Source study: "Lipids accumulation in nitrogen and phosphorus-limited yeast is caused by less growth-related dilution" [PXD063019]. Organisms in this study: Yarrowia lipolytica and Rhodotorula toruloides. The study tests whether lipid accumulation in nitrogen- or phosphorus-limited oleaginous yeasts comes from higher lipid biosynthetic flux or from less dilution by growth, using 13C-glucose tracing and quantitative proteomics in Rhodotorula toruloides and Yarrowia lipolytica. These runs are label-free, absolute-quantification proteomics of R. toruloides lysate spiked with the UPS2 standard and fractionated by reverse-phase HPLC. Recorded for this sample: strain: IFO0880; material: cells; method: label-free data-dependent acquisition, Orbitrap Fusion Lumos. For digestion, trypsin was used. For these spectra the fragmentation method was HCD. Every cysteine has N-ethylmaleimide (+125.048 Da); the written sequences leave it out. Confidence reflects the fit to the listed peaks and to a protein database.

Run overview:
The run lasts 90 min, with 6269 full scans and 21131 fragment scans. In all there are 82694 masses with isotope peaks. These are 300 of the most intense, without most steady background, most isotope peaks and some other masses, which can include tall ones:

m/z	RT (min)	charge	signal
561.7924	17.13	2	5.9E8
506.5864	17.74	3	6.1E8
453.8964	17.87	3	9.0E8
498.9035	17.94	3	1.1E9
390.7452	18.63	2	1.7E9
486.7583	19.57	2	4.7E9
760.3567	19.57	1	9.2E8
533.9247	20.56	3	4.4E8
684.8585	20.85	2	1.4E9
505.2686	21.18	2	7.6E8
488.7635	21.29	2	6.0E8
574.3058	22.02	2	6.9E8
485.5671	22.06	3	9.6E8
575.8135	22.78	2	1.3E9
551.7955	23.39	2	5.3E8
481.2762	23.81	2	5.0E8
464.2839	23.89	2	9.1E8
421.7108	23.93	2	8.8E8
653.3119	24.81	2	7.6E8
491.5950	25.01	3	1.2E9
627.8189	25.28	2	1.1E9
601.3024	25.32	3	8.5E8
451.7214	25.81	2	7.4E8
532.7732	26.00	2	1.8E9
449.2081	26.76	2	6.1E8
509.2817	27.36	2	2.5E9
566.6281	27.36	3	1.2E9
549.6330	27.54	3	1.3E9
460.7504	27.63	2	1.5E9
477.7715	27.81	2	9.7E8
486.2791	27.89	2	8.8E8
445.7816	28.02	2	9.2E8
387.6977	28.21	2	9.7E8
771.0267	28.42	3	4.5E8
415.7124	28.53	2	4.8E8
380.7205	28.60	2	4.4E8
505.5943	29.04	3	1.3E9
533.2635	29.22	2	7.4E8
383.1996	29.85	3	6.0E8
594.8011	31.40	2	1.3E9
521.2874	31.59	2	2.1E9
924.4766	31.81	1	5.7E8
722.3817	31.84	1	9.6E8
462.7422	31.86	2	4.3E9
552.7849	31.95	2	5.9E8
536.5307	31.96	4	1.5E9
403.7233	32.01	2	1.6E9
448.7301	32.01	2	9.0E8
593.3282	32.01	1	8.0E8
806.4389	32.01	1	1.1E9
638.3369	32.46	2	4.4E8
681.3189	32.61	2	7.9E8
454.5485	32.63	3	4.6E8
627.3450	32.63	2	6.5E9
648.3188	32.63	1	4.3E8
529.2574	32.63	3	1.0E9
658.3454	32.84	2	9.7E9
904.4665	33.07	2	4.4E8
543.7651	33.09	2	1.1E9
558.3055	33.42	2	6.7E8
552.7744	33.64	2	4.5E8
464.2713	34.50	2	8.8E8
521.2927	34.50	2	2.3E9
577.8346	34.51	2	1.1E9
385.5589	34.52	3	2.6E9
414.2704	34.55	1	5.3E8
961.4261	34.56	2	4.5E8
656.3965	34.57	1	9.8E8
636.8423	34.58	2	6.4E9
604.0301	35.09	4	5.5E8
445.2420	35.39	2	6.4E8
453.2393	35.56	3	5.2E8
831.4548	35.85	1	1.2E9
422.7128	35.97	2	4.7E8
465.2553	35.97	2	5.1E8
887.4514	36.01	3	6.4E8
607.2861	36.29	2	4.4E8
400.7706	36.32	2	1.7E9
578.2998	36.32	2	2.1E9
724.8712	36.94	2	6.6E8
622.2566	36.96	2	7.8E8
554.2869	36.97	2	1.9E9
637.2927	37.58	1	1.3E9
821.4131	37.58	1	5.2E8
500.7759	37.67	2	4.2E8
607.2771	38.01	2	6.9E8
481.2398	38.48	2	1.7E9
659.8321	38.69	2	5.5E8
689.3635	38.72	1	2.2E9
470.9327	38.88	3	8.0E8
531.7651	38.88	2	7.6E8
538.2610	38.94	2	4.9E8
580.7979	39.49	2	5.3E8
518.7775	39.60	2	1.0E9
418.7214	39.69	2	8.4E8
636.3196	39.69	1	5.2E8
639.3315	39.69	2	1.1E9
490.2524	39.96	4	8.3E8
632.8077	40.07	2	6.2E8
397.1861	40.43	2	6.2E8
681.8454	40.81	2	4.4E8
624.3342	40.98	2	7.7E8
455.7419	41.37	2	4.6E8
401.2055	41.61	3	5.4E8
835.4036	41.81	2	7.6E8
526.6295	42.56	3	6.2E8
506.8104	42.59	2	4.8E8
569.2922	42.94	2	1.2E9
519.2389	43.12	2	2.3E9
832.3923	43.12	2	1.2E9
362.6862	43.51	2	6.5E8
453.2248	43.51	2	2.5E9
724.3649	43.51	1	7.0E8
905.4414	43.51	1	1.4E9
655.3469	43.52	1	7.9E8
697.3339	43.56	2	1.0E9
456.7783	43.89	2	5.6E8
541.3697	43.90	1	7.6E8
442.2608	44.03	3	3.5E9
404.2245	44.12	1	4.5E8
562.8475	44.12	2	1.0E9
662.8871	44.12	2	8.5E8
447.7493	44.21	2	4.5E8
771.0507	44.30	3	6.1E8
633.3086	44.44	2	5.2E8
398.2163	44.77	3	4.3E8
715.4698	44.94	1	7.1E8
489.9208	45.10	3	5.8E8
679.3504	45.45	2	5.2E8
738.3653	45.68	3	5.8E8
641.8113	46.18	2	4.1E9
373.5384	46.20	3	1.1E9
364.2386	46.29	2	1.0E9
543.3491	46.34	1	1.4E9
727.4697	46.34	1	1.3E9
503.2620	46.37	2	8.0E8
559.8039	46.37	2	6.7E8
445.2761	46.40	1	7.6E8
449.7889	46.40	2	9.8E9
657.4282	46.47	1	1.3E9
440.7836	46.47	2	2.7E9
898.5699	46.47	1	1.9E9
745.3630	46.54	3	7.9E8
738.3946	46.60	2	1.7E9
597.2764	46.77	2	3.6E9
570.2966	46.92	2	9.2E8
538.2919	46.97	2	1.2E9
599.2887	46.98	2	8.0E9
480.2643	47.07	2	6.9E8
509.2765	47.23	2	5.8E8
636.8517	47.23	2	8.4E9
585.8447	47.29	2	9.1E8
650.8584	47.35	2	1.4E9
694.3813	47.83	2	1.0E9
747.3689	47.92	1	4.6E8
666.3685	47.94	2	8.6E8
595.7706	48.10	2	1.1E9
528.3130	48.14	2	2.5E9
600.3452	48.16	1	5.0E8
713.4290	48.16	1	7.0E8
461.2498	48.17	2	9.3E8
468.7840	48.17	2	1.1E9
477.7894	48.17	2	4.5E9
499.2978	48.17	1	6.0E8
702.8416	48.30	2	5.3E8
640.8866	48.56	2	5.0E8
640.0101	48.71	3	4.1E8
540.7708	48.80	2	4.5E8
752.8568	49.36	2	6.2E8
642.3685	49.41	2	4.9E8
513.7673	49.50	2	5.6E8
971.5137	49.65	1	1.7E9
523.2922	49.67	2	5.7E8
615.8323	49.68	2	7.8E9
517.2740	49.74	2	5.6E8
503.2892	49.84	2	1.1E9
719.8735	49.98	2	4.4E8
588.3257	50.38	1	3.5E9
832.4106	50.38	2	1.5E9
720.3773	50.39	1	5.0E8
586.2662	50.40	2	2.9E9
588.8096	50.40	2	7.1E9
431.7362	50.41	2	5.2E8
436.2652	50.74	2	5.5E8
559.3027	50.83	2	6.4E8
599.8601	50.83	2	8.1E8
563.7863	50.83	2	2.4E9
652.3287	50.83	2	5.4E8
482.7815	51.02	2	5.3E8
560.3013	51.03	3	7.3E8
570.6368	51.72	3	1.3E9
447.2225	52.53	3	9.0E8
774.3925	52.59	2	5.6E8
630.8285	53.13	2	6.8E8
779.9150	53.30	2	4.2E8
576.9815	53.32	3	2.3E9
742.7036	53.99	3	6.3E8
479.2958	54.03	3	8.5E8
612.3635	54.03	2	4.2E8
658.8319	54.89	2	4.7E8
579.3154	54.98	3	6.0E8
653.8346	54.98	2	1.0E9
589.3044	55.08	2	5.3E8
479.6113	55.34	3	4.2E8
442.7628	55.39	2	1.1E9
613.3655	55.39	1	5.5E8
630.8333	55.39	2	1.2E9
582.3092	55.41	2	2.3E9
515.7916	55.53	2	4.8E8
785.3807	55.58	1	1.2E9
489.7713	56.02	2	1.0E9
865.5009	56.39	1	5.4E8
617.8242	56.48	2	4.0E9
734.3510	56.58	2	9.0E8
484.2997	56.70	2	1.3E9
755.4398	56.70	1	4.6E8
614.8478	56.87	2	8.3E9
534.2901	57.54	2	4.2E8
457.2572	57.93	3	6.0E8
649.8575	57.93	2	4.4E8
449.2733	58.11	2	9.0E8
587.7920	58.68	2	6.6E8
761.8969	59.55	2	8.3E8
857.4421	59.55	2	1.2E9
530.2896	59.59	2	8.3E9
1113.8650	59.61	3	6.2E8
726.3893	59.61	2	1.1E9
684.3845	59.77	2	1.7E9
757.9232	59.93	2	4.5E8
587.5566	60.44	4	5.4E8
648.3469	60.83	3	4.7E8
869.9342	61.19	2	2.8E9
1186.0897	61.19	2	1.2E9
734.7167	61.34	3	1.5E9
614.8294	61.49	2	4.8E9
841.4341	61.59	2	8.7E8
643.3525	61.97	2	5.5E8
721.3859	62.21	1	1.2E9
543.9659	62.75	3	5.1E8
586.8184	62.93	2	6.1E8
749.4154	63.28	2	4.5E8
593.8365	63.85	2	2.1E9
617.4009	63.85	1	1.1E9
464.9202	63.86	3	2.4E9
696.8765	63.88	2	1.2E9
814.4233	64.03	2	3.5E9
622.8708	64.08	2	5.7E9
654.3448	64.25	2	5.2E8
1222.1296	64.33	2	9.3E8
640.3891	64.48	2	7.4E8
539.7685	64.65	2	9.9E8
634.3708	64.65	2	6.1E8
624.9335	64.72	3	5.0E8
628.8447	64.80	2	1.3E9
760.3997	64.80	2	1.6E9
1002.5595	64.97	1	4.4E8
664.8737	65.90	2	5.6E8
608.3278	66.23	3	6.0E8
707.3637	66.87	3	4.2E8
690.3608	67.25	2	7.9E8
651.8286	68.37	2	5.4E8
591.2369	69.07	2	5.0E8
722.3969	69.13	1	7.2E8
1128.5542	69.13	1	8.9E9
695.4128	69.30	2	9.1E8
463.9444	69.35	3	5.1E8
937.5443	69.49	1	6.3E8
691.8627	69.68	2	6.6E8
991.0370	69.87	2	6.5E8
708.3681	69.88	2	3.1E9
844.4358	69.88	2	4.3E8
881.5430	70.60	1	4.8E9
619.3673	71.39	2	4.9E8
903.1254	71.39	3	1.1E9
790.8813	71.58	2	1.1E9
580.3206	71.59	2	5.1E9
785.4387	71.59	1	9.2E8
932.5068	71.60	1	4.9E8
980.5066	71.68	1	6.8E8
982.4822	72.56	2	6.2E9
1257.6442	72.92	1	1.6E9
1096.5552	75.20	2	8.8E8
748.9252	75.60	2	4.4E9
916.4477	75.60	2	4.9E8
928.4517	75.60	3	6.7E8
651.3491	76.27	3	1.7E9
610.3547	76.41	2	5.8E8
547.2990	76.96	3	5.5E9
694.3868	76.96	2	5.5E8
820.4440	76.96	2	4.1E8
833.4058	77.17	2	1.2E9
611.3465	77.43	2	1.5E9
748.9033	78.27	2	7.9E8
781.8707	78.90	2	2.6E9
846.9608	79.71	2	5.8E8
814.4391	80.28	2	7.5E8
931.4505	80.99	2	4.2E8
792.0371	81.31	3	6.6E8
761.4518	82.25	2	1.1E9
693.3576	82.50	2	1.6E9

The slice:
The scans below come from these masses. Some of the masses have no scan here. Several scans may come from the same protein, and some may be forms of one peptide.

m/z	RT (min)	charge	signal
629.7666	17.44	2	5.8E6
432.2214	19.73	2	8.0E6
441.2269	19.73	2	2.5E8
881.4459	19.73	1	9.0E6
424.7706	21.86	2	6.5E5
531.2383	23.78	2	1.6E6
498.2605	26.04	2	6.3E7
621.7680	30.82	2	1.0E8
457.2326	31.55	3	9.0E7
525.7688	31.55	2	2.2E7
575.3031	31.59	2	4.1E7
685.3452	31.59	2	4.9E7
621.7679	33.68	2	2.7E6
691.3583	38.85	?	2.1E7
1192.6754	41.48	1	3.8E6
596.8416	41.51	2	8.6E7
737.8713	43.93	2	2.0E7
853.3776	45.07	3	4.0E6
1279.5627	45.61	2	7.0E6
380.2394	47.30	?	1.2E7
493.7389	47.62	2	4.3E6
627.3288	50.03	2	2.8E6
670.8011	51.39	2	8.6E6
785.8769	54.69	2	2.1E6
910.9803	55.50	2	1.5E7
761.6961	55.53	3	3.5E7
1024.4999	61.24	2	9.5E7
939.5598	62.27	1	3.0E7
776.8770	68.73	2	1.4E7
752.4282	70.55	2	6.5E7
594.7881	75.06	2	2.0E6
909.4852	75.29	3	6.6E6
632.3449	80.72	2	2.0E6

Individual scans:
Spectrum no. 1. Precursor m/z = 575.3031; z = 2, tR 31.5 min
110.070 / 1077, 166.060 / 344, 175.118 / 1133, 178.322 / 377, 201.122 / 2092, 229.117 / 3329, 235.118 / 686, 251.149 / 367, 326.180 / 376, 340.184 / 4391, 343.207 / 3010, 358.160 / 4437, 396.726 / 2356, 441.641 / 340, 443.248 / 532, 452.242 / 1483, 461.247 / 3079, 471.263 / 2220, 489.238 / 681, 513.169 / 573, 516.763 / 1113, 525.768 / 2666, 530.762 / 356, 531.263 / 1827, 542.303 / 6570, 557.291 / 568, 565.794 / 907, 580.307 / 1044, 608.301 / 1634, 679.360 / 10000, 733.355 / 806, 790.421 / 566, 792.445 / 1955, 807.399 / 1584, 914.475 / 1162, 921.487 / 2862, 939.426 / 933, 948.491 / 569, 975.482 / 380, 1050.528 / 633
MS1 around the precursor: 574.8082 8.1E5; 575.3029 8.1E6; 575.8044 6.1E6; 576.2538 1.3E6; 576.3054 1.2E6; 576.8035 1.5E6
Plausible peptides:
1. VEEIHAQPAR (confidence 99%)
Ions assigned:
mz,ion
175.118,y1
343.207,y3
471.263,y4
542.303,y5
679.360,y6
340.184,y6^2+
792.445,y7
396.726,y7^2+
921.487,y8
461.247,y8^2+
1050.528,y9
525.768,y9^2+
229.117,b2
358.160,b3
608.301,b5
807.399,b7
975.482,b9
326.180,y3-NH3
452.242,y8-H2O^2+
516.763,y9-H2O^2+
201.122,a2
580.307,a5
251.149,internal IH
110.070,imm H

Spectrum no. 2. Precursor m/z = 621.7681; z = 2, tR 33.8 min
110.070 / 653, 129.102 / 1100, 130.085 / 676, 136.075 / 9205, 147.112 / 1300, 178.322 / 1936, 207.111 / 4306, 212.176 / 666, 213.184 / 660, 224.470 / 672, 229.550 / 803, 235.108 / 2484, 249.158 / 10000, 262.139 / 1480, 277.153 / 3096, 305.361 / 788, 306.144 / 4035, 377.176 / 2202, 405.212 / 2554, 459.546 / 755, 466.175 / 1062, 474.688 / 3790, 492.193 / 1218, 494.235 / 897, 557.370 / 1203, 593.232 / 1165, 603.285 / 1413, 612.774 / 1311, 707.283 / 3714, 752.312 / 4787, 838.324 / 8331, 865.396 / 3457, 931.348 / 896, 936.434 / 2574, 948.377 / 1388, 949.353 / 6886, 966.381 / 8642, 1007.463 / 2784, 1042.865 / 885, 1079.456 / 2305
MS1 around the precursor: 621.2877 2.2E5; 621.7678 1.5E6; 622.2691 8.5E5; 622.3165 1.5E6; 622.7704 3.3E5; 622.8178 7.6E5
Plausible peptides:
1. YLQMNTDDDK (confidence 99%)
Ions assigned:
mz,ion
147.112,y1
262.139,y2
492.193,y4
707.283,y6
838.324,y7
966.381,y8
1079.456,y9
277.153,b2
405.212,b3
129.102,y1-H2O
130.085,y1-NH3
948.377,y8-H2O
949.353,y8-NH3
474.688,y8-H2O^2+
249.158,a2
136.075,imm Y

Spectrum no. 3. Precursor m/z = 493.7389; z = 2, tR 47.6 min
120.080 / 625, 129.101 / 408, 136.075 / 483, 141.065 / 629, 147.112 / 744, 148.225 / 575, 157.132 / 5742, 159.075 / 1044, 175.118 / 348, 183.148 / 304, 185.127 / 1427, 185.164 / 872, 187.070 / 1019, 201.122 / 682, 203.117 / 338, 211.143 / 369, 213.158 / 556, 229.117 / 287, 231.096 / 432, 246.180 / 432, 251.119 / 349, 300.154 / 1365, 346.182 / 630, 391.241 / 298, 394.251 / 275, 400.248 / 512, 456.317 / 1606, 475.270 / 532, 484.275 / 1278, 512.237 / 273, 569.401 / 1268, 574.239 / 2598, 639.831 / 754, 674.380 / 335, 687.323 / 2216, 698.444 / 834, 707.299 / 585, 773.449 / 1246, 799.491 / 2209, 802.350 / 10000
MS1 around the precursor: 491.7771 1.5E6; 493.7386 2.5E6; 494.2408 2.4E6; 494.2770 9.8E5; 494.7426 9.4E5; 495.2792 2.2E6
Plausible peptides:
1. AIDICGNR (confidence 99%)
Ions assigned:
mz,ion
175.118,y1
346.182,y3
574.239,y4
687.323,y5
802.350,y6
185.127,b2
300.154,b3
157.132,a2
201.122,internal ID-CO
229.117,internal ID
Probable second peptide in the scan: GETELPIVK, 2+, precursor 493.28. Ions: y1 147.112, b2 187.070, y2 246.180, y4 456.317, y5 569.401, y6 698.444, y7 799.491

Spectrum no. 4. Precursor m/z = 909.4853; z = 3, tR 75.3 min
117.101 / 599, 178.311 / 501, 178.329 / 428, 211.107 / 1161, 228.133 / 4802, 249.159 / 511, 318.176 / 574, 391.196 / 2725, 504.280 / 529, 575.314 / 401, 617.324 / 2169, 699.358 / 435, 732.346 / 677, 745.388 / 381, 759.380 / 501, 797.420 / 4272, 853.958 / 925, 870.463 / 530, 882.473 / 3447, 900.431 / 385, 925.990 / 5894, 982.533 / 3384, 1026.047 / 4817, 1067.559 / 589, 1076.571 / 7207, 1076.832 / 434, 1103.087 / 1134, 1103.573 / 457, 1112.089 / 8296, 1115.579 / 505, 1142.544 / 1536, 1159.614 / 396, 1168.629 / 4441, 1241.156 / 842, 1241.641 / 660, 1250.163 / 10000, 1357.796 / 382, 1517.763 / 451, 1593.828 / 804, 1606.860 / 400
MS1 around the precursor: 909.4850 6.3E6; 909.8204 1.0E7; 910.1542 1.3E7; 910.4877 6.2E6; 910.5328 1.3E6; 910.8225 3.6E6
Plausible peptides:
1. VQYLATSLSGLPVRVPGQQDGLENGK (confidence 99%)
Ions assigned:
mz,ion
318.176,y3
617.324,y6
732.346,y7
1142.544,y11
699.358,y13^2+
1593.828,y15
797.420,y15^2+
853.958,y16^2+
882.473,y17^2+
925.990,y18^2+
982.533,y19^2+
1026.047,y20^2+
1076.571,y21^2+
1112.089,y22^2+
1168.629,y23^2+
1250.163,y24^2+
228.133,b2
391.196,b3
504.280,b4
575.314,b5
1067.559,y21-H2O^2+
1103.087,y22-H2O^2+
1103.573,y22-NH3^2+
1159.614,y23-H2O^2+
1241.156,y24-H2O^2+
1241.641,y24-NH3^2+
211.107,b2-NH3
745.388,b7-H2O

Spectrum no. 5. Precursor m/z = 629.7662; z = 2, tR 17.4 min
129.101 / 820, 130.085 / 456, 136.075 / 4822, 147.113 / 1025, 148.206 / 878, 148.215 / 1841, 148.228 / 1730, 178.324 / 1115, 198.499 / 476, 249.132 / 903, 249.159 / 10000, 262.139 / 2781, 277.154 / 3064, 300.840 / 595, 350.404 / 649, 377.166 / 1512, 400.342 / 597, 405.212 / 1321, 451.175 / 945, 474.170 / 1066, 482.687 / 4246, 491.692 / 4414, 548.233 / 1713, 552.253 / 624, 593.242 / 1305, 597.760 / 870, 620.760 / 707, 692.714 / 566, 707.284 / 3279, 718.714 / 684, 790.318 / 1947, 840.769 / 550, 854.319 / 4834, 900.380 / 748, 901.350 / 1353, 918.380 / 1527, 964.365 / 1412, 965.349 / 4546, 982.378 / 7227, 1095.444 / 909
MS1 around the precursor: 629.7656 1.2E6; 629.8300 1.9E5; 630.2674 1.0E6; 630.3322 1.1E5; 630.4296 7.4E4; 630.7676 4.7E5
Compared with scan 2, the neutral mass is about 16.00 Da heavier. Recurring here: scan 2's b2, b3, y1, y2 and y6. Shifted by that mass: that scan's y7 to 854.319, y8 to 982.378.
Plausible peptides:
1. YLQM(+15.99)NTDDDK (confidence 99%)
Ions assigned:
mz,ion
147.113,y1
262.139,y2
377.166,y3
593.242,y5
707.284,y6
854.319,y7
982.378,y8
491.692,y8^2+
548.233,y9^2+
277.154,b2
405.212,b3
552.253,b4
129.101,y1-H2O
130.085,y1-NH3
790.318,y7-CH4SO
918.380,y8-CH4SO
964.365,y8-H2O
965.349,y8-NH3
482.687,y8-H2O^2+
249.159,a2
620.760,precursor-H2O^2+
136.075,imm Y

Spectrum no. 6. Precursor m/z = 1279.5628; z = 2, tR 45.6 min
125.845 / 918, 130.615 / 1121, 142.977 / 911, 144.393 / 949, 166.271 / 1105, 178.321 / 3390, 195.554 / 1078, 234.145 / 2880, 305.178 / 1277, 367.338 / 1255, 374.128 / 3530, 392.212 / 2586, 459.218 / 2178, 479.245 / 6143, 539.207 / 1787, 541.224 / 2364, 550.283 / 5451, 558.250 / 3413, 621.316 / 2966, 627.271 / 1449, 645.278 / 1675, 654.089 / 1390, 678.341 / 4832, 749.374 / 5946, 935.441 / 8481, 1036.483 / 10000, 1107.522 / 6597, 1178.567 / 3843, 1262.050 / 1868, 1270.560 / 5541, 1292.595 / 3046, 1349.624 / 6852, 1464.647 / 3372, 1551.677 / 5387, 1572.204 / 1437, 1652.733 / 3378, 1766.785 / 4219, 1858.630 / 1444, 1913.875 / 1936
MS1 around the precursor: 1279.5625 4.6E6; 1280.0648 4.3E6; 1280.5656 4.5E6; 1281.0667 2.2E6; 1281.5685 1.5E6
Plausible peptides:
1. SGNDLASFNTSN(+0.98)GNAATGEAGAASSASK (confidence 99%)
Ions assigned:
mz,ion
234.145,y2
305.178,y3
392.212,y4
479.245,y5
550.283,y6
621.316,y7
678.341,y8
749.374,y9
935.441,y11
1036.483,y12
1107.522,y13
1178.567,y14
1292.595,y15
1349.624,y16
1464.647,y17
1551.677,y18
1652.733,y19
1766.785,y20
374.128,b4
558.250,b6
645.278,b7
541.224,b6-NH3
627.271,b7-H2O
1270.560,precursor-H2O^2+

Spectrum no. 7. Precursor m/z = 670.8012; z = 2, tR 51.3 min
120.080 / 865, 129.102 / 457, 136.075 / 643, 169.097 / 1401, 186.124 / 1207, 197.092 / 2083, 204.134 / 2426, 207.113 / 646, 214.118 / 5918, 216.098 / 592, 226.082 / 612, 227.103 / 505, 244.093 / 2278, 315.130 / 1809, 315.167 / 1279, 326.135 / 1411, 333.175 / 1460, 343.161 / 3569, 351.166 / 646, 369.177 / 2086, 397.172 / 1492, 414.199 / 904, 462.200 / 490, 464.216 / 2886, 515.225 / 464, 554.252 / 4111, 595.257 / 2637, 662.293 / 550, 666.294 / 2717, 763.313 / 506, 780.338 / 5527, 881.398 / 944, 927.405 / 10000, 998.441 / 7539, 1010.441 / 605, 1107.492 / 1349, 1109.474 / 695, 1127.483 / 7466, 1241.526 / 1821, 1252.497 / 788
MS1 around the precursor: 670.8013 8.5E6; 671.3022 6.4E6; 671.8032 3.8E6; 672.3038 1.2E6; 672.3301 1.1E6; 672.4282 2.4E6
Plausible peptides:
1. VNEAFNAMMEGK (confidence 99%)
Ions assigned:
mz,ion
204.134,y2
333.175,y3
464.216,y4
595.257,y5
666.294,y6
780.338,y7
927.405,y8
998.441,y9
1127.483,y10
1241.526,y11
214.118,b2
343.161,b3
414.199,b4
129.102,y1-H2O
763.313,y7-NH3
1109.474,y10-H2O
197.092,b2-NH3
326.135,b3-NH3
397.172,b4-NH3
186.124,a2
315.167,a3
662.293,precursor-NH3^2+
216.098,internal NE-CO
226.082,internal NE-H2O
244.093,internal NE
315.130,internal NEA
462.200,internal NEAF
120.080,imm F

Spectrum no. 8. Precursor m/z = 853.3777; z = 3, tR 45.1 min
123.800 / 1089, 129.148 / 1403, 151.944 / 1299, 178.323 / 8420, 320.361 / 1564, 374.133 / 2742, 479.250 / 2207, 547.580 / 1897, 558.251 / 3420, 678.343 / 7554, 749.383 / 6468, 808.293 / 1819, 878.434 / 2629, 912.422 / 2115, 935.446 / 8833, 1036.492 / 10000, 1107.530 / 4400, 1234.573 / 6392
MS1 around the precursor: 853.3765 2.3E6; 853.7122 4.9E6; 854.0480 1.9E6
The same neutral mass as scan 6, at another charge and at about the same time. Shared peaks include that scan's b4, b6, y5, y8, y9, y11, y12 and y13.
Plausible peptides:
1. SGNDLASFNTSN(+0.98)GNAATGEAGAASSASK (confidence 70%)
2. SGNDLASFN(+0.98)TSNGNAATGEAGAASSASK (confidence 15%)
3. SGNDLASFNTSNGN(+0.98)AATGEAGAASSASK (confidence 5%)
Ions assigned, assuming the first:
mz,ion
479.250,y5
678.343,y8
749.383,y9
878.434,y10
935.446,y11
1036.492,y12
1107.530,y13
374.133,b4
558.251,b6

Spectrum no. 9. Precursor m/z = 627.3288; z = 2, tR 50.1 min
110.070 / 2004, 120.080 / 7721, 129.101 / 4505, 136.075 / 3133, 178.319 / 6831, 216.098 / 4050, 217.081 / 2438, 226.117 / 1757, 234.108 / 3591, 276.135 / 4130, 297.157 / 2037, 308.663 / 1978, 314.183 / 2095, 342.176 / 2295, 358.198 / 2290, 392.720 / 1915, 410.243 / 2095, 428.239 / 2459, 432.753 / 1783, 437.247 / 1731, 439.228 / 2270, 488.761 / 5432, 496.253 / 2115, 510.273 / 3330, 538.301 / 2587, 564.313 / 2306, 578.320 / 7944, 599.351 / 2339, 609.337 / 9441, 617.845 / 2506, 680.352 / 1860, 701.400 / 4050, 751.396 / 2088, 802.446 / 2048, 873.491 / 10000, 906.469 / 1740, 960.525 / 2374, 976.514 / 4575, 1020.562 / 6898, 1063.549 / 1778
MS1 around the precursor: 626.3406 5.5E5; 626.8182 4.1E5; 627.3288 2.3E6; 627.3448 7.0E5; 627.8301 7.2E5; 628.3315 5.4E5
Plausible peptides:
1. KYPQAITAFQS (confidence 80%)
Ions assigned:
mz,ion
234.108,y2
701.400,b6
802.446,b7
873.491,b8
437.247,b8^2+
1020.562,b9
216.098,y2-H2O
217.081,y2-NH3
392.720,b7-H2O^2+
428.239,b8-H2O^2+
297.157,internal PQA
410.243,internal PQAI
120.080,imm F
136.075,imm Y

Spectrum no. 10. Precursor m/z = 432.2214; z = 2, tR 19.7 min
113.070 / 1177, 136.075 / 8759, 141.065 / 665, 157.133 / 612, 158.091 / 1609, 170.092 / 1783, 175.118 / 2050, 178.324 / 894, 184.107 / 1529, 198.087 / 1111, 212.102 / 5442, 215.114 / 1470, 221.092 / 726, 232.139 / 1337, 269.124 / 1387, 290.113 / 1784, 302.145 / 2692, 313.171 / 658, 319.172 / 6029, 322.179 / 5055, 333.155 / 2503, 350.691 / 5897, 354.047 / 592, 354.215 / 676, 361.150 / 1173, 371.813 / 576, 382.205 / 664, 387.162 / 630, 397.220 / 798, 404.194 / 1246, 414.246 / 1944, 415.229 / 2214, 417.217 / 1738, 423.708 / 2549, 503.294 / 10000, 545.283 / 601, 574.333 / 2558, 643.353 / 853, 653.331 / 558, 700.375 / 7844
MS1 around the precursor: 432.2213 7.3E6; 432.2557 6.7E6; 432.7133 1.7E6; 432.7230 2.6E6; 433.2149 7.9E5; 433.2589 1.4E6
Plausible peptides:
1. YGS(-18.01)AAISGR (confidence 90%)
Ions assigned:
mz,ion
175.118,y1
232.139,y2
319.172,y3
503.294,y5
574.333,y6
643.353,y7
322.179,y7^2+
700.375,y8
350.691,y8^2+
221.092,b2
290.113,b3
361.150,b4
158.091,y1-NH3
215.114,y2-NH3
302.145,y3-NH3
414.246,y4-H2O
415.229,y4-NH3
313.171,y7-H2O^2+
333.155,a4
423.708,precursor-NH3^2+
113.070,internal S(-18.01)A-CO
141.065,internal S(-18.01)A
198.087,internal GS(-18.01)A
212.102,internal S(-18.01)AA
269.124,internal GS(-18.01)AA
136.075,imm Y

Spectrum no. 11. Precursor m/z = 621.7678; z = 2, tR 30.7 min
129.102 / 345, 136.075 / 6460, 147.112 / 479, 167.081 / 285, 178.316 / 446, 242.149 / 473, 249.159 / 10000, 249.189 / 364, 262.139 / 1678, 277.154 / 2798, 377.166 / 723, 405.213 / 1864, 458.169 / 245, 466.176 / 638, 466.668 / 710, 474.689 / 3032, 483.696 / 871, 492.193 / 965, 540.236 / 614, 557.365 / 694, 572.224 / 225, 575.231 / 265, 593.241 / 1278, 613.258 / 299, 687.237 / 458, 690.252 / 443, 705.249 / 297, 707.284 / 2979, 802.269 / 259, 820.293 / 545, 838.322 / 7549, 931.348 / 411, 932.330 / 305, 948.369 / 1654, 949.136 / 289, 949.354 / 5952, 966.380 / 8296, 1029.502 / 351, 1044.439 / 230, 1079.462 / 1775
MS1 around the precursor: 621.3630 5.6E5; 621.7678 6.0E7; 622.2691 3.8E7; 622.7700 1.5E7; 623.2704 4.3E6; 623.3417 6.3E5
Same precursor as scan 2, but 3 min earlier. Recurring here: scan 2's b3, y1, y2, y4, y6, y7, y8 and y9.
Plausible peptides:
1. YLQMNTDDDK (confidence 99%)
Ions assigned:
mz,ion
147.112,y1
262.139,y2
377.166,y3
492.193,y4
593.241,y5
707.284,y6
838.322,y7
966.380,y8
483.696,y8^2+
1079.462,y9
540.236,y9^2+
277.154,b2
405.213,b3
129.102,y1-H2O
575.231,y5-H2O
690.252,y6-NH3
948.369,y8-H2O
949.354,y8-NH3
474.689,y8-H2O^2+
249.159,a2
613.258,precursor-NH3^2+
242.149,internal LQ
136.075,imm Y

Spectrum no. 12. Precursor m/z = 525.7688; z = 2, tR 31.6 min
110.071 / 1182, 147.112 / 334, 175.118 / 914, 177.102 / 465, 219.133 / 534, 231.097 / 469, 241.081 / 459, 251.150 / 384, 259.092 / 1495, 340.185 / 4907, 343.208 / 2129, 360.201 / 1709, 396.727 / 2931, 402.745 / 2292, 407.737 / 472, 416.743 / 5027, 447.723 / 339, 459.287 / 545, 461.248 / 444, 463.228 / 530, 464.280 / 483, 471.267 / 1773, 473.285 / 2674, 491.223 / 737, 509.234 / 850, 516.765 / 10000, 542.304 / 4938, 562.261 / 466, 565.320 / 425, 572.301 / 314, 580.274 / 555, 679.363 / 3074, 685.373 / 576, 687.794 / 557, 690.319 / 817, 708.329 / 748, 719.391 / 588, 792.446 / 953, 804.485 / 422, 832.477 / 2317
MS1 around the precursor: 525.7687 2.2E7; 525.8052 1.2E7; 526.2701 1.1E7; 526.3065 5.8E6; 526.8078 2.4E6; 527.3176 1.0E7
Compared with scan 1, this peptide measures about 99.07 Da lighter. The two peak together, so the shorter may have broken off the longer in the ion source. The peaks in common include scan 1's y3, y4, y5, y6, y6^2+, y7, y7^2+ and y8^2+. Moved by the same mass: scan 1's b3 to 259.092 (b2 here), b5 to 509.234 (b4 here), b7 to 708.329 (b6 here).
Plausible peptides:
1. EEIHAQPAR (confidence 99%)
Ions assigned:
mz,ion
175.118,y1
343.208,y3
471.267,y4
542.304,y5
679.363,y6
340.185,y6^2+
792.446,y7
396.727,y7^2+
461.248,y8^2+
259.092,b2
509.234,b4
580.274,b5
708.329,b6
241.081,b2-H2O
491.223,b4-H2O
562.261,b5-H2O
690.319,b6-H2O
231.097,a2
516.765,precursor-H2O^2+
251.150,internal IH
110.071,imm H

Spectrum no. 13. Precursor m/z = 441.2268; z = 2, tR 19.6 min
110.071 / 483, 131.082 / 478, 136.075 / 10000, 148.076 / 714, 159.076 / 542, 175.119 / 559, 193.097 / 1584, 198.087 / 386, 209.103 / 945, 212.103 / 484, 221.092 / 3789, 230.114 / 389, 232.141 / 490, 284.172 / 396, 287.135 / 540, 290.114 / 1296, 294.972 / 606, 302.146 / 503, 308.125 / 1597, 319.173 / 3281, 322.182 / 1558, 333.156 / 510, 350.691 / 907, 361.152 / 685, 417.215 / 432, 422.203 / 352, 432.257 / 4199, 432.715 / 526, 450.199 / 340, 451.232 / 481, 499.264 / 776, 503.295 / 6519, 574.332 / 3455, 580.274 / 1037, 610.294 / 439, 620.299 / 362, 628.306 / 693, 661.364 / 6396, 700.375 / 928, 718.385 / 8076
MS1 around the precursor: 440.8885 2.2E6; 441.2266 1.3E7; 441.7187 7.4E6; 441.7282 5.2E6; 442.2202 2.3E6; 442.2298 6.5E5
Compared with scan 10, this peptide measures about 18.01 Da heavier. The peaks in common include that scan's b2, y1, y2, y3, y5 and y6. Shifted by that mass: scan 10's b3 to 308.125, y7 to 661.364, y8 to 718.385.
Plausible peptides:
1. YGSAAISGR (confidence 99%)
Ions assigned:
mz,ion
175.119,y1
232.141,y2
319.173,y3
432.257,y4
503.295,y5
574.332,y6
661.364,y7
718.385,y8
221.092,b2
308.125,b3
450.199,b5
302.146,y3-NH3
322.182,y7-H2O^2+
700.375,y8-H2O
350.691,y8-H2O^2+
290.114,b3-H2O
361.152,b4-H2O
193.097,a2
422.203,a5
432.715,precursor-NH3^2+
131.082,internal SA-CO
159.076,internal SA
212.103,internal SAA-H2O
230.114,internal SAA
287.135,internal GSAA
136.075,imm Y

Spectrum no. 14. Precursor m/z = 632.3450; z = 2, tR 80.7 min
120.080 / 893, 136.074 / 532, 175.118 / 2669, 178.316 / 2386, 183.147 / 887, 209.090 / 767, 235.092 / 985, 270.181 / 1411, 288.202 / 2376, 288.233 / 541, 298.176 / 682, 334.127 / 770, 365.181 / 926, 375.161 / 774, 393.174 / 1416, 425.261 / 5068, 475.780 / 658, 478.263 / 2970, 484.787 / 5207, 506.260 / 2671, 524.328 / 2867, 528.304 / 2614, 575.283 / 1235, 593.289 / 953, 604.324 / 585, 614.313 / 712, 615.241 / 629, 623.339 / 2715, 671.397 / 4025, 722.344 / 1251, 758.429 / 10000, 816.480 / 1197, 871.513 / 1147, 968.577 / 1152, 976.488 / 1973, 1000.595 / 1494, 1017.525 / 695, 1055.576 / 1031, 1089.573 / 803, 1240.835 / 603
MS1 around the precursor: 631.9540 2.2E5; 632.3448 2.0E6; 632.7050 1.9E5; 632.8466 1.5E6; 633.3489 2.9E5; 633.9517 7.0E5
Plausible peptides:
1. (-17.03)-QPSPLSFVHLR (confidence 99%)
Ions assigned:
mz,ion
175.118,y1
288.202,y2
425.261,y3
524.328,y4
671.397,y5
758.429,y6
871.513,y7
968.577,y8
484.787,y8^2+
528.304,y9^2+
209.090,b2
393.174,b4
506.260,b5
593.289,b6
976.488,b9
1089.573,b10
475.780,y8-H2O^2+
375.161,b4-H2O
575.283,b6-H2O
722.344,b7-H2O
365.181,a4
478.263,a5
623.339,precursor-H2O^2+
298.176,internal SPL
120.080,imm F

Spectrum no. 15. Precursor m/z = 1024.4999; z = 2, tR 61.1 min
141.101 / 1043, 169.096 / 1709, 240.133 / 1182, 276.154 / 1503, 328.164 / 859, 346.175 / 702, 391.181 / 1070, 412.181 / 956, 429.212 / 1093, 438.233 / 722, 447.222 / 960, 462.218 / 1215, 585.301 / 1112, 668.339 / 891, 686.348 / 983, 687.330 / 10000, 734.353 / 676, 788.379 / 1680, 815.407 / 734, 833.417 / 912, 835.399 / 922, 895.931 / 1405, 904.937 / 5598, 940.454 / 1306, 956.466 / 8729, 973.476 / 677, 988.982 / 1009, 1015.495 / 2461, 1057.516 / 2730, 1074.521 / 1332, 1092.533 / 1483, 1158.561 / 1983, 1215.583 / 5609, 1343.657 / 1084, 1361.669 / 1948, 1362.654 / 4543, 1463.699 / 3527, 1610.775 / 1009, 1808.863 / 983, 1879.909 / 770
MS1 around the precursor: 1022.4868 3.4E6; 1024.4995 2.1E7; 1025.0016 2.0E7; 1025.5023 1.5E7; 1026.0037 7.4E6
Plausible peptides:
1. APAPTFTFGTTPATPQADEK (confidence 99%)
Ions assigned:
mz,ion
276.154,y2
391.181,y3
462.218,y4
687.330,y6
788.379,y7
956.466,y9
1057.516,y10
1158.561,y11
1215.583,y12
1362.654,y13
1463.699,y14
1610.775,y15
1808.863,y17
904.937,y17^2+
1879.909,y18
940.454,y18^2+
988.982,y19^2+
169.096,b2
240.133,b3
438.233,b5
585.301,b6
686.348,b7
833.417,b8
1092.533,b11
1361.669,b14
895.931,y17-H2O^2+
668.339,b7-H2O
815.407,b8-H2O
973.476,b10-H2O
1074.521,b11-H2O
1343.657,b14-H2O
141.101,a2
1015.495,precursor-H2O^2+
328.164,internal PTF-H2O
346.175,internal PTF
412.181,internal PQAD
447.222,internal PTFT

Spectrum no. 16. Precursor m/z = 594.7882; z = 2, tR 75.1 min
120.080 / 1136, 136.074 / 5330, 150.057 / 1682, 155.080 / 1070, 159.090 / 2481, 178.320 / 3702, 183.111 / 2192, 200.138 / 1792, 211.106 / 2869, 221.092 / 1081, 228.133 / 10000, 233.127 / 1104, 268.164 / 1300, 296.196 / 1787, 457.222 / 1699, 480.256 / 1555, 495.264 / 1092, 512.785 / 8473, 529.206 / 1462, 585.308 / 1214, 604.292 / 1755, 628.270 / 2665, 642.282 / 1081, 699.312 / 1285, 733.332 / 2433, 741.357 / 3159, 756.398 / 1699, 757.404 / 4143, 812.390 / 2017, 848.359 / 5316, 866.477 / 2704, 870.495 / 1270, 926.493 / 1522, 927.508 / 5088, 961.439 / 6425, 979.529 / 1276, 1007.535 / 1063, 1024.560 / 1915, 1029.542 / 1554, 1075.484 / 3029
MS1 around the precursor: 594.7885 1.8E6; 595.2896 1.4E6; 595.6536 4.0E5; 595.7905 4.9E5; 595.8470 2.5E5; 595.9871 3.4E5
Plausible peptides:
1. LNIDEFHVAM (confidence 99%)
Ions assigned:
mz,ion
150.057,y1
221.092,y2
457.222,y4
604.292,y5
733.332,y6
848.359,y7
961.439,y8
1075.484,y9
228.133,b2
211.106,b2-NH3
200.138,a2
529.206,internal DEFH
120.080,imm F

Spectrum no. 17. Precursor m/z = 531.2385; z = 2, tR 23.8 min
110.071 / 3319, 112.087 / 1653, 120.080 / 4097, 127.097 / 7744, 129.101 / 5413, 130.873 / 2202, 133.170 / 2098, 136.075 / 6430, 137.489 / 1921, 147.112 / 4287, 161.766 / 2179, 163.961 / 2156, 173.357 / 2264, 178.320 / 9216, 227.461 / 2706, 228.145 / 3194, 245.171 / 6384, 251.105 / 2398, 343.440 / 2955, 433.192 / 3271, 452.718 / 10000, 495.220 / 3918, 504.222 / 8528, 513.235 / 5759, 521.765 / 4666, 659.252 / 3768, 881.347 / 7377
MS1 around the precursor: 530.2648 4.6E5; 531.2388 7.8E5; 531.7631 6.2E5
Plausible peptides: no confident match

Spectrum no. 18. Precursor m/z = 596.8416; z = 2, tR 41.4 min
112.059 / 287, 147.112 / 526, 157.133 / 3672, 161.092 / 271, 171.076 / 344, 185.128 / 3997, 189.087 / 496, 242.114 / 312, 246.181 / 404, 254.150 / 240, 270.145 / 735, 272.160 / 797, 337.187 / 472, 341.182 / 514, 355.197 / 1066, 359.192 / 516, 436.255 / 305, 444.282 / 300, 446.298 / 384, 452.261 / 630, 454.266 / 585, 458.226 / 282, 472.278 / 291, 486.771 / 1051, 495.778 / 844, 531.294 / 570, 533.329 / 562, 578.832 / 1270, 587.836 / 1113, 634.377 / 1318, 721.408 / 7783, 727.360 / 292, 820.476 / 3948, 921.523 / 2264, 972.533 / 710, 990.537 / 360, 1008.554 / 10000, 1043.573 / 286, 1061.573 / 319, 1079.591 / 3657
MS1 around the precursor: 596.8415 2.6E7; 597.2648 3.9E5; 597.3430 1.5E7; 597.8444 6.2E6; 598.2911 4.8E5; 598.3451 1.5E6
Plausible peptides:
1. IASTVSTSSLVK (confidence 99%)
Ions assigned:
mz,ion
147.112,y1
246.181,y2
446.298,y4
533.329,y5
634.377,y6
721.408,y7
820.476,y8
921.523,y9
1008.554,y10
1079.591,y11
185.128,b2
272.160,b3
472.278,b5
452.261,y9-H2O^2+
990.537,y10-H2O
495.778,y10-H2O^2+
1061.573,y11-H2O
531.294,y11-H2O^2+
254.150,b3-H2O
355.197,b4-H2O
454.266,b5-H2O
157.133,a2
444.282,a5
587.836,precursor-H2O^2+
161.092,internal ST-CO
171.076,internal ST-H2O
189.087,internal ST
359.192,internal ASTV

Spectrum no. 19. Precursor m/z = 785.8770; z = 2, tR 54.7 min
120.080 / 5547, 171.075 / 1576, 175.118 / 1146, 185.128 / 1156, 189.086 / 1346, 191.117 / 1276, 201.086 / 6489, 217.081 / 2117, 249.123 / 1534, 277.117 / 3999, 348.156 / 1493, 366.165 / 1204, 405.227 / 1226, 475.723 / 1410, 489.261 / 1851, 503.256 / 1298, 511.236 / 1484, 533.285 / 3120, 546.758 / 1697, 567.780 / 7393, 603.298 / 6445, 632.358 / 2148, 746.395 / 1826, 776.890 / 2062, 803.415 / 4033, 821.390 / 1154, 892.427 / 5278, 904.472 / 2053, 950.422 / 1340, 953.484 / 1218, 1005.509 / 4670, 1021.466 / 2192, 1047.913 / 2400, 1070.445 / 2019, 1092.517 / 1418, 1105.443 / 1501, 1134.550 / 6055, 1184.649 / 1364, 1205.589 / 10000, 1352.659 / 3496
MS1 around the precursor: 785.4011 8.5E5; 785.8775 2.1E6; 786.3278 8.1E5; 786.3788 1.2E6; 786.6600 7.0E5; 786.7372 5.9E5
Plausible peptides:
1. LAAQQHDGALEAFEA (confidence 99%)
Ions assigned:
mz,ion
366.165,y3
185.128,b2
821.390,b8
892.427,b9
1005.509,b10
503.256,b10^2+
1134.550,b11
567.780,b11^2+
1205.589,b12
603.298,b12^2+
1352.659,b13
201.086,y2-H2O
348.156,y3-H2O
249.123,internal FE-CO
277.117,internal FE
120.080,imm F

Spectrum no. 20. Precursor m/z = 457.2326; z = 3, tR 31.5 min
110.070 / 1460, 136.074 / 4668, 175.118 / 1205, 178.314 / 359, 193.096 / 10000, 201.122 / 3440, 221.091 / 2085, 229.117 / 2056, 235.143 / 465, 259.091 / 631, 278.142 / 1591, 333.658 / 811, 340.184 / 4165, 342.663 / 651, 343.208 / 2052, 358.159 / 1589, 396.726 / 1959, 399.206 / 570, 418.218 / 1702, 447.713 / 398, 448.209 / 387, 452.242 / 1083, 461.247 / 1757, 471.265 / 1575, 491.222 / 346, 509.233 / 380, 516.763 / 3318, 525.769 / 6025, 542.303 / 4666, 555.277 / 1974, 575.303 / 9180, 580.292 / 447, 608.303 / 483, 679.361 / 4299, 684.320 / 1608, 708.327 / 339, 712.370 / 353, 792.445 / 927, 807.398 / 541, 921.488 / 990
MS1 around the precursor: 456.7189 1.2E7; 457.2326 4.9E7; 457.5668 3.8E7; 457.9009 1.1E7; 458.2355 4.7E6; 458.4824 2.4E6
Relative to scan 1, the neutral mass is about 220.08 Da heavier. The two peak together, so the shorter may have broken off the longer in the ion source. The peaks in common include scan 1's y5, y6, y6^2+, y7, y7^2+, y8, y8^2+ and y9^2+.
Plausible peptides:
1. GYVEEIHAQPAR (confidence 99%)
Ions assigned:
mz,ion
175.118,y1
343.208,y3
471.265,y4
542.303,y5
679.361,y6
340.184,y6^2+
792.445,y7
396.726,y7^2+
921.488,y8
461.247,y8^2+
525.769,y9^2+
575.303,y10^2+
221.091,b2
452.242,y8-H2O^2+
516.763,y9-H2O^2+
193.096,a2
201.122,internal VE-CO
229.117,internal VE
259.091,internal EE
358.159,internal VEE
509.233,internal EEIH
110.070,imm H
136.074,imm Y

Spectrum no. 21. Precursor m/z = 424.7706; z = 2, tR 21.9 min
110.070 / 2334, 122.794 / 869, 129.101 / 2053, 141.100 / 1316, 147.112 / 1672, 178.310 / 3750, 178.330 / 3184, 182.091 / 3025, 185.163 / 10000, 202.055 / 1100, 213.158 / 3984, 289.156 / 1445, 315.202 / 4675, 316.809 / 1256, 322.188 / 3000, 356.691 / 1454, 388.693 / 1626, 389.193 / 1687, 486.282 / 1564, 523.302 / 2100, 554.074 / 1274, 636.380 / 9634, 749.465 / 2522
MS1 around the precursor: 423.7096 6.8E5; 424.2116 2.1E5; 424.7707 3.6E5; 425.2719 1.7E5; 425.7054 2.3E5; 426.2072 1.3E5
Plausible peptides:
1. VLLAHPAK (confidence 98%)
Ions assigned:
mz,ion
147.112,y1
315.202,y3
523.302,y5
636.380,y6
749.465,y7
213.158,b2
129.101,y1-H2O
185.163,a2
322.188,internal LAH
110.070,imm H

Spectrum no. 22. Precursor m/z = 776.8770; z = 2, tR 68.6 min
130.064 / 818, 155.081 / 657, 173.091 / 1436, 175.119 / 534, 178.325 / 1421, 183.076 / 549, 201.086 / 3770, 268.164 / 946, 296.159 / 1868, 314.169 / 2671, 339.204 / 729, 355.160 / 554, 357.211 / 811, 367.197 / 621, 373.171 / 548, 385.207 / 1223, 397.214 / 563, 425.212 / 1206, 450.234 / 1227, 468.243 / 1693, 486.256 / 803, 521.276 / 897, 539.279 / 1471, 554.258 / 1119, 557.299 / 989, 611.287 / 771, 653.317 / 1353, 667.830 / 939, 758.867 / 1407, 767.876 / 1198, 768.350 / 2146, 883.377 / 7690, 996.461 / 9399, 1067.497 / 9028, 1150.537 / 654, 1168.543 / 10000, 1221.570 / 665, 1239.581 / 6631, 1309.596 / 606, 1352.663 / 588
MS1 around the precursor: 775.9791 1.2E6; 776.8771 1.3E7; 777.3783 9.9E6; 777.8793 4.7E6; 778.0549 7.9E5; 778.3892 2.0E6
Plausible peptides:
1. EALATAIDDVESYR (confidence 99%)
Ions assigned:
mz,ion
175.119,y1
425.212,y3
554.258,y4
653.317,y5
768.350,y6
883.377,y7
996.461,y8
1067.497,y9
1168.543,y10
1239.581,y11
1352.663,y12
201.086,b2
314.169,b3
385.207,b4
486.256,b5
1150.537,y10-H2O
1221.570,y11-H2O
611.287,y11-H2O^2+
667.830,y12-H2O^2+
183.076,b2-H2O
296.159,b3-H2O
367.197,b4-H2O
468.243,b5-H2O
539.279,b6-H2O
173.091,a2
357.211,a4
767.876,precursor-H2O^2+

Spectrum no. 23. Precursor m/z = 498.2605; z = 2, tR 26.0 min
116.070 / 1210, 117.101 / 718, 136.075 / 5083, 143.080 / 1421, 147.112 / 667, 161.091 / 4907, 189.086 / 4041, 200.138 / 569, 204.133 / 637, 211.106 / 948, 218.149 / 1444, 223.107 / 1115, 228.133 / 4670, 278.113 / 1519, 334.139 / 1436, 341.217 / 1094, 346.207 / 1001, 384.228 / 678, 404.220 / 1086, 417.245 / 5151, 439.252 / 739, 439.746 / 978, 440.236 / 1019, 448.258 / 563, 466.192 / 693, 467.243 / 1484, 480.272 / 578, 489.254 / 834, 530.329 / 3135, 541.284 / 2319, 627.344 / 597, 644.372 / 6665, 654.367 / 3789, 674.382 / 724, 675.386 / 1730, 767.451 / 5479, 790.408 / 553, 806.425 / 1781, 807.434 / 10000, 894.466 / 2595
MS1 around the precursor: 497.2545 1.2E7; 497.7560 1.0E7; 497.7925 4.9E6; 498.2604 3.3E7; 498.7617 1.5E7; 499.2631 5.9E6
Plausible peptides:
1. TSYNIAQAK (confidence 99%)
Ions assigned:
mz,ion
147.112,y1
218.149,y2
346.207,y3
417.245,y4
530.329,y5
644.372,y6
807.434,y7
404.220,y7^2+
894.466,y8
189.086,b2
466.192,b4
200.138,y2-H2O
627.344,y6-NH3
790.408,y7-NH3
334.139,b3-H2O
161.091,a2
489.254,precursor-H2O^2+
228.133,internal NI
278.113,internal YN
136.075,imm Y

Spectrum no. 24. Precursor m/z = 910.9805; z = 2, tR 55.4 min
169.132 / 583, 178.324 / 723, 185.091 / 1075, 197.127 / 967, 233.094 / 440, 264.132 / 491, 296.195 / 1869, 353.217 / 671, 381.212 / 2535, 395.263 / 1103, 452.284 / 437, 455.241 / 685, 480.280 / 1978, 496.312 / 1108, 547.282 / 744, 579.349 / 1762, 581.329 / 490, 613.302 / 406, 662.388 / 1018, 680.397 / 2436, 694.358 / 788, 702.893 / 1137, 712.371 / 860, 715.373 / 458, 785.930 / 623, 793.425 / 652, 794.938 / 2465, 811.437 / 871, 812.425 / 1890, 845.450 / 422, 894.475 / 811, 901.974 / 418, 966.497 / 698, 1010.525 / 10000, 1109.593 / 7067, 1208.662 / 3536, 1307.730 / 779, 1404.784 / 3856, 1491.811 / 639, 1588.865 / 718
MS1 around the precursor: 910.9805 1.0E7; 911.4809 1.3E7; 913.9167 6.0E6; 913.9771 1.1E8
Plausible peptides:
1. MTPSPVVVTPPPAPSTSR (confidence 99%)
Ions assigned:
mz,ion
547.282,y5
715.373,y7
812.425,y8
455.241,y9^2+
1010.525,y10
1109.593,y11
1208.662,y12
1307.730,y13
1404.784,y14
702.893,y14^2+
1491.811,y15
1588.865,y16
794.938,y16^2+
233.094,b2
613.302,b6
712.371,b7
811.437,b8
785.930,y16-H2O^2+
694.358,b7-H2O
793.425,b8-H2O
894.475,b9-H2O
901.974,precursor-H2O^2+
169.132,internal PV-CO
185.091,internal PS
197.127,internal PV
296.195,internal PVV
381.212,internal PSPV
395.263,internal PVVV
480.280,internal PSPVV
496.312,internal PVVVT
579.349,internal PSPVVV

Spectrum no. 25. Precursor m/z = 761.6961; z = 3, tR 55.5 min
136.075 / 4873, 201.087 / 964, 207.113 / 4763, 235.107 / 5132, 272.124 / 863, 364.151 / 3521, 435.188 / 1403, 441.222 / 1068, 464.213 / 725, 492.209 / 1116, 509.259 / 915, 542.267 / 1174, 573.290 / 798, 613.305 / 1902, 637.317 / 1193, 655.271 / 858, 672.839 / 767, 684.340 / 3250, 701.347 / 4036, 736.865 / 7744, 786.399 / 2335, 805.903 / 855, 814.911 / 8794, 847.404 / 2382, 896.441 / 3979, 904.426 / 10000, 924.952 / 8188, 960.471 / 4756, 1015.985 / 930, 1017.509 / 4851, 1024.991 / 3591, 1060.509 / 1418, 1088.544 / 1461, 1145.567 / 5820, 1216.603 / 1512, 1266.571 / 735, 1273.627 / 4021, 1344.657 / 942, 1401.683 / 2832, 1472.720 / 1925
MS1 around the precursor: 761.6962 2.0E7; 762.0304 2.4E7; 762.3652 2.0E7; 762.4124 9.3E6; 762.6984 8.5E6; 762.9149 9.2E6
Plausible peptides:
1. YAEAGYGVAGAGAGALGYAATHER (confidence 99%)
Ions assigned:
mz,ion
441.222,y3
542.267,y4
613.305,y5
684.340,y6
847.404,y7
904.426,y8
1017.509,y9
509.259,y9^2+
1088.544,y10
1145.567,y11
573.290,y11^2+
1216.603,y12
1273.627,y13
637.317,y13^2+
1344.657,y14
672.839,y14^2+
1401.683,y15
701.347,y15^2+
1472.720,y16
736.865,y16^2+
786.399,y17^2+
814.911,y18^2+
896.441,y19^2+
924.952,y20^2+
960.471,y21^2+
1024.991,y22^2+
1060.509,y23^2+
235.107,b2
364.151,b3
435.188,b4
492.209,b5
655.271,b6
1266.571,b15
805.903,y18-H2O^2+
1015.985,y22-H2O^2+
207.113,a2
464.213,a5
201.087,internal AE
272.124,internal AEA
136.075,imm Y

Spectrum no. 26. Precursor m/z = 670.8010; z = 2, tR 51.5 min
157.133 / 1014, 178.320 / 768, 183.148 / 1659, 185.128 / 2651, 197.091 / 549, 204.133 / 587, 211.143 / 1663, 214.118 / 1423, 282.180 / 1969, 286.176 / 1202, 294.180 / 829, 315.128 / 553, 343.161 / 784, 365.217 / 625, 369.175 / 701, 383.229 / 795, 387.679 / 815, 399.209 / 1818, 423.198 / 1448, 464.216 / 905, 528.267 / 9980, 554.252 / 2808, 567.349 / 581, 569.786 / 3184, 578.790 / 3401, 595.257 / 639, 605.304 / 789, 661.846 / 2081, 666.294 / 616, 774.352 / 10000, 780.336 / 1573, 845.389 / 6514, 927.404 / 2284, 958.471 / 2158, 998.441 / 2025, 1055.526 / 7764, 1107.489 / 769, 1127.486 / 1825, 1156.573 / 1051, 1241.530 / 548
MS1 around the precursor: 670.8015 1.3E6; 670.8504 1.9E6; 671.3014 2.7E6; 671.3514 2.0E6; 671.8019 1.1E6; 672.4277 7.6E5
Same precursor as scan 7 and at about the same time. Shared peaks include that scan's y4, y5, y6, y7, y8, y9, y10 and y11.
Plausible peptides:
1. VNEAFNAMMEGK (confidence 99%)
Ions assigned:
mz,ion
204.133,y2
464.216,y4
595.257,y5
666.294,y6
780.336,y7
927.404,y8
998.441,y9
1127.486,y10
1241.530,y11
214.118,b2
343.161,b3
197.091,b2-NH3

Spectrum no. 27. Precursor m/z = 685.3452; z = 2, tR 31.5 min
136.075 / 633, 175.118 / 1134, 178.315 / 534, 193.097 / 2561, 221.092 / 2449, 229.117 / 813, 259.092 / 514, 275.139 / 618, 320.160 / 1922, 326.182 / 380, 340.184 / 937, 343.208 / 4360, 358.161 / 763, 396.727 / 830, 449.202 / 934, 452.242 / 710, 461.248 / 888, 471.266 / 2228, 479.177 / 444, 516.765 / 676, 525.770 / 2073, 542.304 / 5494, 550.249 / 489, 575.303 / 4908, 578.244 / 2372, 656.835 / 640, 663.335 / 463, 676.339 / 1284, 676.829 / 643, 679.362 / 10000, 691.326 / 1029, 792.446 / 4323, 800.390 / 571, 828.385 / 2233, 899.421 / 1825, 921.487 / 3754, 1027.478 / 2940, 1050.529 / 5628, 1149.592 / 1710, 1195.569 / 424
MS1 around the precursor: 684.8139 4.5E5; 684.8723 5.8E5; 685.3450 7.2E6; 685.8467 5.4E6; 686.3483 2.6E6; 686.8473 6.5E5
The same neutral mass as scan 20, in a different charge state and at about the same time. Recurring here: that scan's y6, y6^2+, y7, y7^2+, y8, y8^2+, y9^2+ and y10^2+.
Plausible peptides:
1. GYVEEIHAQPAR (confidence 99%)
Ions assigned:
mz,ion
175.118,y1
343.208,y3
471.266,y4
542.304,y5
679.362,y6
340.184,y6^2+
792.446,y7
396.727,y7^2+
921.487,y8
461.248,y8^2+
1050.529,y9
525.770,y9^2+
1149.592,y10
575.303,y10^2+
656.835,y11^2+
221.092,b2
320.160,b3
449.202,b4
578.244,b5
691.326,b6
828.385,b7
899.421,b8
1027.478,b9
1195.569,b11
326.182,y3-NH3
452.242,y8-H2O^2+
516.765,y9-H2O^2+
193.097,a2
550.249,a5
663.335,a6
800.390,a7
676.339,precursor-H2O^2+
676.829,precursor-NH3^2+
229.117,internal VE
259.092,internal EE
358.161,internal VEE
136.075,imm Y

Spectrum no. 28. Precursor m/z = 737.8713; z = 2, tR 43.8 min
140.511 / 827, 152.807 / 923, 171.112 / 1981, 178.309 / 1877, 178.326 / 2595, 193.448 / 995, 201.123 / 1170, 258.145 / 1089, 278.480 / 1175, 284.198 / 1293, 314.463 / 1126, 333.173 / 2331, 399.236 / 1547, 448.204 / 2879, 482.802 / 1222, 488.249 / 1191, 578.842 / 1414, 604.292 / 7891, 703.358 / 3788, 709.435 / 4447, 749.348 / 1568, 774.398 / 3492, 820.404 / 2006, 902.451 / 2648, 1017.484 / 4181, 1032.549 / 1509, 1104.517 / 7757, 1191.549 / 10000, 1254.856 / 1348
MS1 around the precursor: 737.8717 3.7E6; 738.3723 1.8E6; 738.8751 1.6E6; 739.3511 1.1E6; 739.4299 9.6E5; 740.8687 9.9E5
Plausible peptides:
1. LGLSSDQAVGVDGEK (confidence 99%)
Ions assigned:
mz,ion
333.173,y3
448.204,y4
604.292,y6
703.358,y7
774.398,y8
902.451,y9
1017.484,y10
1104.517,y11
1191.549,y12
171.112,b2
284.198,b3
258.145,y2-H2O
201.123,internal LS

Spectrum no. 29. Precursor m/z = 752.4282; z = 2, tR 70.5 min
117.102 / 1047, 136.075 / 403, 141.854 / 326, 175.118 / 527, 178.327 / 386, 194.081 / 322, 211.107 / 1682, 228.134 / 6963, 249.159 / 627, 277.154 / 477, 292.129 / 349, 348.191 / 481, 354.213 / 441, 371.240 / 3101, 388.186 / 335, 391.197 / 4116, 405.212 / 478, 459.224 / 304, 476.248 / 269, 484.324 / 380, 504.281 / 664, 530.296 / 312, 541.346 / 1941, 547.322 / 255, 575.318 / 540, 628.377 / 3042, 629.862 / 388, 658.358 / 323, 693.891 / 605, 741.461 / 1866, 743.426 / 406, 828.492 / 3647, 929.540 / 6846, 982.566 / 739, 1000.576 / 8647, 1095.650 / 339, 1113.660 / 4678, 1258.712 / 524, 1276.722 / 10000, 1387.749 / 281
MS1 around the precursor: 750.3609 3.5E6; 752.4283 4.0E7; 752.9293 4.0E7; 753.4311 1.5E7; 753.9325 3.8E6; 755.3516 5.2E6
Compared with scan 4, the neutral mass is about 1222.59 Da lighter. Shared peaks include scan 4's b2, b3, b4 and b5. Shifted by that mass: scan 4's y15 to 371.240 (y3 here).
Plausible peptides:
1. VQYLATSLSGLPVR (confidence 99%)
Ions assigned:
mz,ion
175.118,y1
371.240,y3
484.324,y4
541.346,y5
628.377,y6
741.461,y7
828.492,y8
929.540,y9
1000.576,y10
1113.660,y11
1276.722,y12
228.134,b2
391.197,b3
504.281,b4
575.318,b5
354.213,y3-NH3
982.566,y10-H2O
1095.650,y11-H2O
1258.712,y12-H2O
629.862,y12-H2O^2+
1387.749,y13-NH3
693.891,y13-H2O^2+
211.107,b2-NH3
658.358,b6-H2O
547.322,a5
743.426,precursor-H2O^2+
249.159,internal YL-CO
277.154,internal YL
292.129,internal QY
348.191,internal YLA
405.212,internal QYL
476.248,internal QYLA
136.075,imm Y

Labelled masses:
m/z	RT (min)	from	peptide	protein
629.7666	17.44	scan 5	YLQM(+15.99)NTDDDK	FGENESH: predicted gene_6.231 protein (A0A0K3CET5)
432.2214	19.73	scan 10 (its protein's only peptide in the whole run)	YGS(-18.01)AAISGR	RRM domain-containing protein (A0A2T0AF58) (rests on one peptide)
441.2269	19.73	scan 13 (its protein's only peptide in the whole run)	YGSAAISGR	RRM domain-containing protein (A0A2T0AF58) (rests on one peptide)
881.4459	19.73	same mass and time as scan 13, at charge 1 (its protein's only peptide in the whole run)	YGSAAISGR	RRM domain-containing protein (A0A2T0AF58) (rests on one peptide)
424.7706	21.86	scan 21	VLLAHPAK	Actin cytoskeleton-regulatory complex protein PAN1 (A0A0K3CLC6)
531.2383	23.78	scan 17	no label	-
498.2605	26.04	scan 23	TSYNIAQAK	Uncharacterized protein (A0A0K3CDJ5)
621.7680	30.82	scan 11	YLQMNTDDDK	FGENESH: predicted gene_6.231 protein (A0A0K3CET5)
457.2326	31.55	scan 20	GYVEEIHAQPAR	Actin cytoskeleton-regulatory complex protein PAN1 (A0A0K3CLC6)
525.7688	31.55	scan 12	EEIHAQPAR	Actin cytoskeleton-regulatory complex protein PAN1 (A0A0K3CLC6)
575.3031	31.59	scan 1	VEEIHAQPAR	Actin cytoskeleton-regulatory complex protein PAN1 (A0A0K3CLC6)
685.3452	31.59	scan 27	GYVEEIHAQPAR	Actin cytoskeleton-regulatory complex protein PAN1 (A0A0K3CLC6)
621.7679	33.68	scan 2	YLQMNTDDDK	FGENESH: predicted gene_6.231 protein (A0A0K3CET5)
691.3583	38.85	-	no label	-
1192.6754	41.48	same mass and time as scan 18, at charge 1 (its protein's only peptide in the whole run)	IASTVSTSSLVK	Arginine biosynthesis bifunctional protein ArgJ, mitochondrial (A0A0K3CIE7) (rests on one peptide)
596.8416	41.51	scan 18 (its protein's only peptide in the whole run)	IASTVSTSSLVK	Arginine biosynthesis bifunctional protein ArgJ, mitochondrial (A0A0K3CIE7) (rests on one peptide)
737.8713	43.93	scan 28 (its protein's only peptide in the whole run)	LGLSSDQAVGVDGEK	RHTO0S03e10858g1_1 (A0A061ALV7) (rests on one peptide)
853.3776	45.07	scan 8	SGNDLASFNTSN(+0.98)GNAATGEAGAASSASK (uncertain)	FGENESH: predicted gene_6.231 protein (A0A0K3CET5)
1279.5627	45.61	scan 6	SGNDLASFNTSN(+0.98)GNAATGEAGAASSASK	FGENESH: predicted gene_6.231 protein (A0A0K3CET5)
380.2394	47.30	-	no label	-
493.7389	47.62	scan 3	AIDICGNR	Putative ubiquitin-protein ligase (A0A0K3C9C9)
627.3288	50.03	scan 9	KYPQAITAFQS (uncertain)	Superkiller protein 3 (A0A2T0A0J2), if the peptide is right
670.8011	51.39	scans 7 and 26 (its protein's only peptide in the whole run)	VNEAFNAMMEGK	GroES-like protein (A0A2T0ACX2) (rests on one peptide)
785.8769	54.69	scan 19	LAAQQHDGALEAFEA	Superkiller protein 3 (A0A2T0A0J2)
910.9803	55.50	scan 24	MTPSPVVVTPPPAPSTSR	Putative ubiquitin-protein ligase (A0A0K3C9C9)
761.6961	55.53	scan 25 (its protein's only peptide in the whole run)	YAEAGYGVAGAGAGALGYAATHER	Uncharacterized protein (A0A0K3CAR1) (rests on one peptide)
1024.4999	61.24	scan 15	APAPTFTFGTTPATPQADEK	Uncharacterized protein (A0A0K3CDJ5)
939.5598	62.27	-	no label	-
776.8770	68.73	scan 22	EALATAIDDVESYR	Superkiller protein 3 (A0A2T0A0J2)
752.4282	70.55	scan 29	VQYLATSLSGLPVR	FGENESH: predicted gene_6.231 protein (A0A0K3CET5)
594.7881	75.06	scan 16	LNIDEFHVAM	Actin cytoskeleton-regulatory complex protein PAN1 (A0A0K3CLC6)
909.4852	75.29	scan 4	VQYLATSLSGLPVRVPGQQDGLENGK	FGENESH: predicted gene_6.231 protein (A0A0K3CET5)
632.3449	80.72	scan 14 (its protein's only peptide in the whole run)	(-17.03)-QPSPLSFVHLR	PAN2-PAN3 deadenylation complex catalytic subunit PAN2 (A0A0K3CB17) (rests on one peptide)

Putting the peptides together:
- Scans 1, 12, 16, 20, 21 and 27: 5 peptides of Actin cytoskeleton-regulatory complex protein PAN1 (FGENESH: predicted gene_11.110, A0A0K3CLC6). These scans cover residues 249-258, 1152-1159 and 1183-1194 of its 1801 residues.
- Scans 2, 4, 5, 6, 8, 11 and 29: 4 peptides of FGENESH: predicted gene_6.231 protein (FGENESH: predicted gene_6.231, A0A0K3CET5). These scans cover residues 16-41, 139-166 and 233-242 of its 858 residues.
- Scans 3 and 24: 2 peptides of Putative ubiquitin-protein ligase (FGENESH: predicted gene_2.282, A0A0K3C9C9). These scans cover residues 375-392 and 843-850 of its 1056 residues.
- Scans 15 and 23: 2 peptides of Uncharacterized protein (FGENESH: predicted gene_5.73, A0A0K3CDJ5). These scans cover residues 152-160 and 1093-1112 of its 1440 residues.
- Scans 19 and 22: 2 peptides of Superkiller protein 3 (AAT19DRAFT_10385, A0A2T0A0J2). These scans cover residues 1278-1292 and 1339-1352 of its 1571 residues. Scan 9 may belong here too.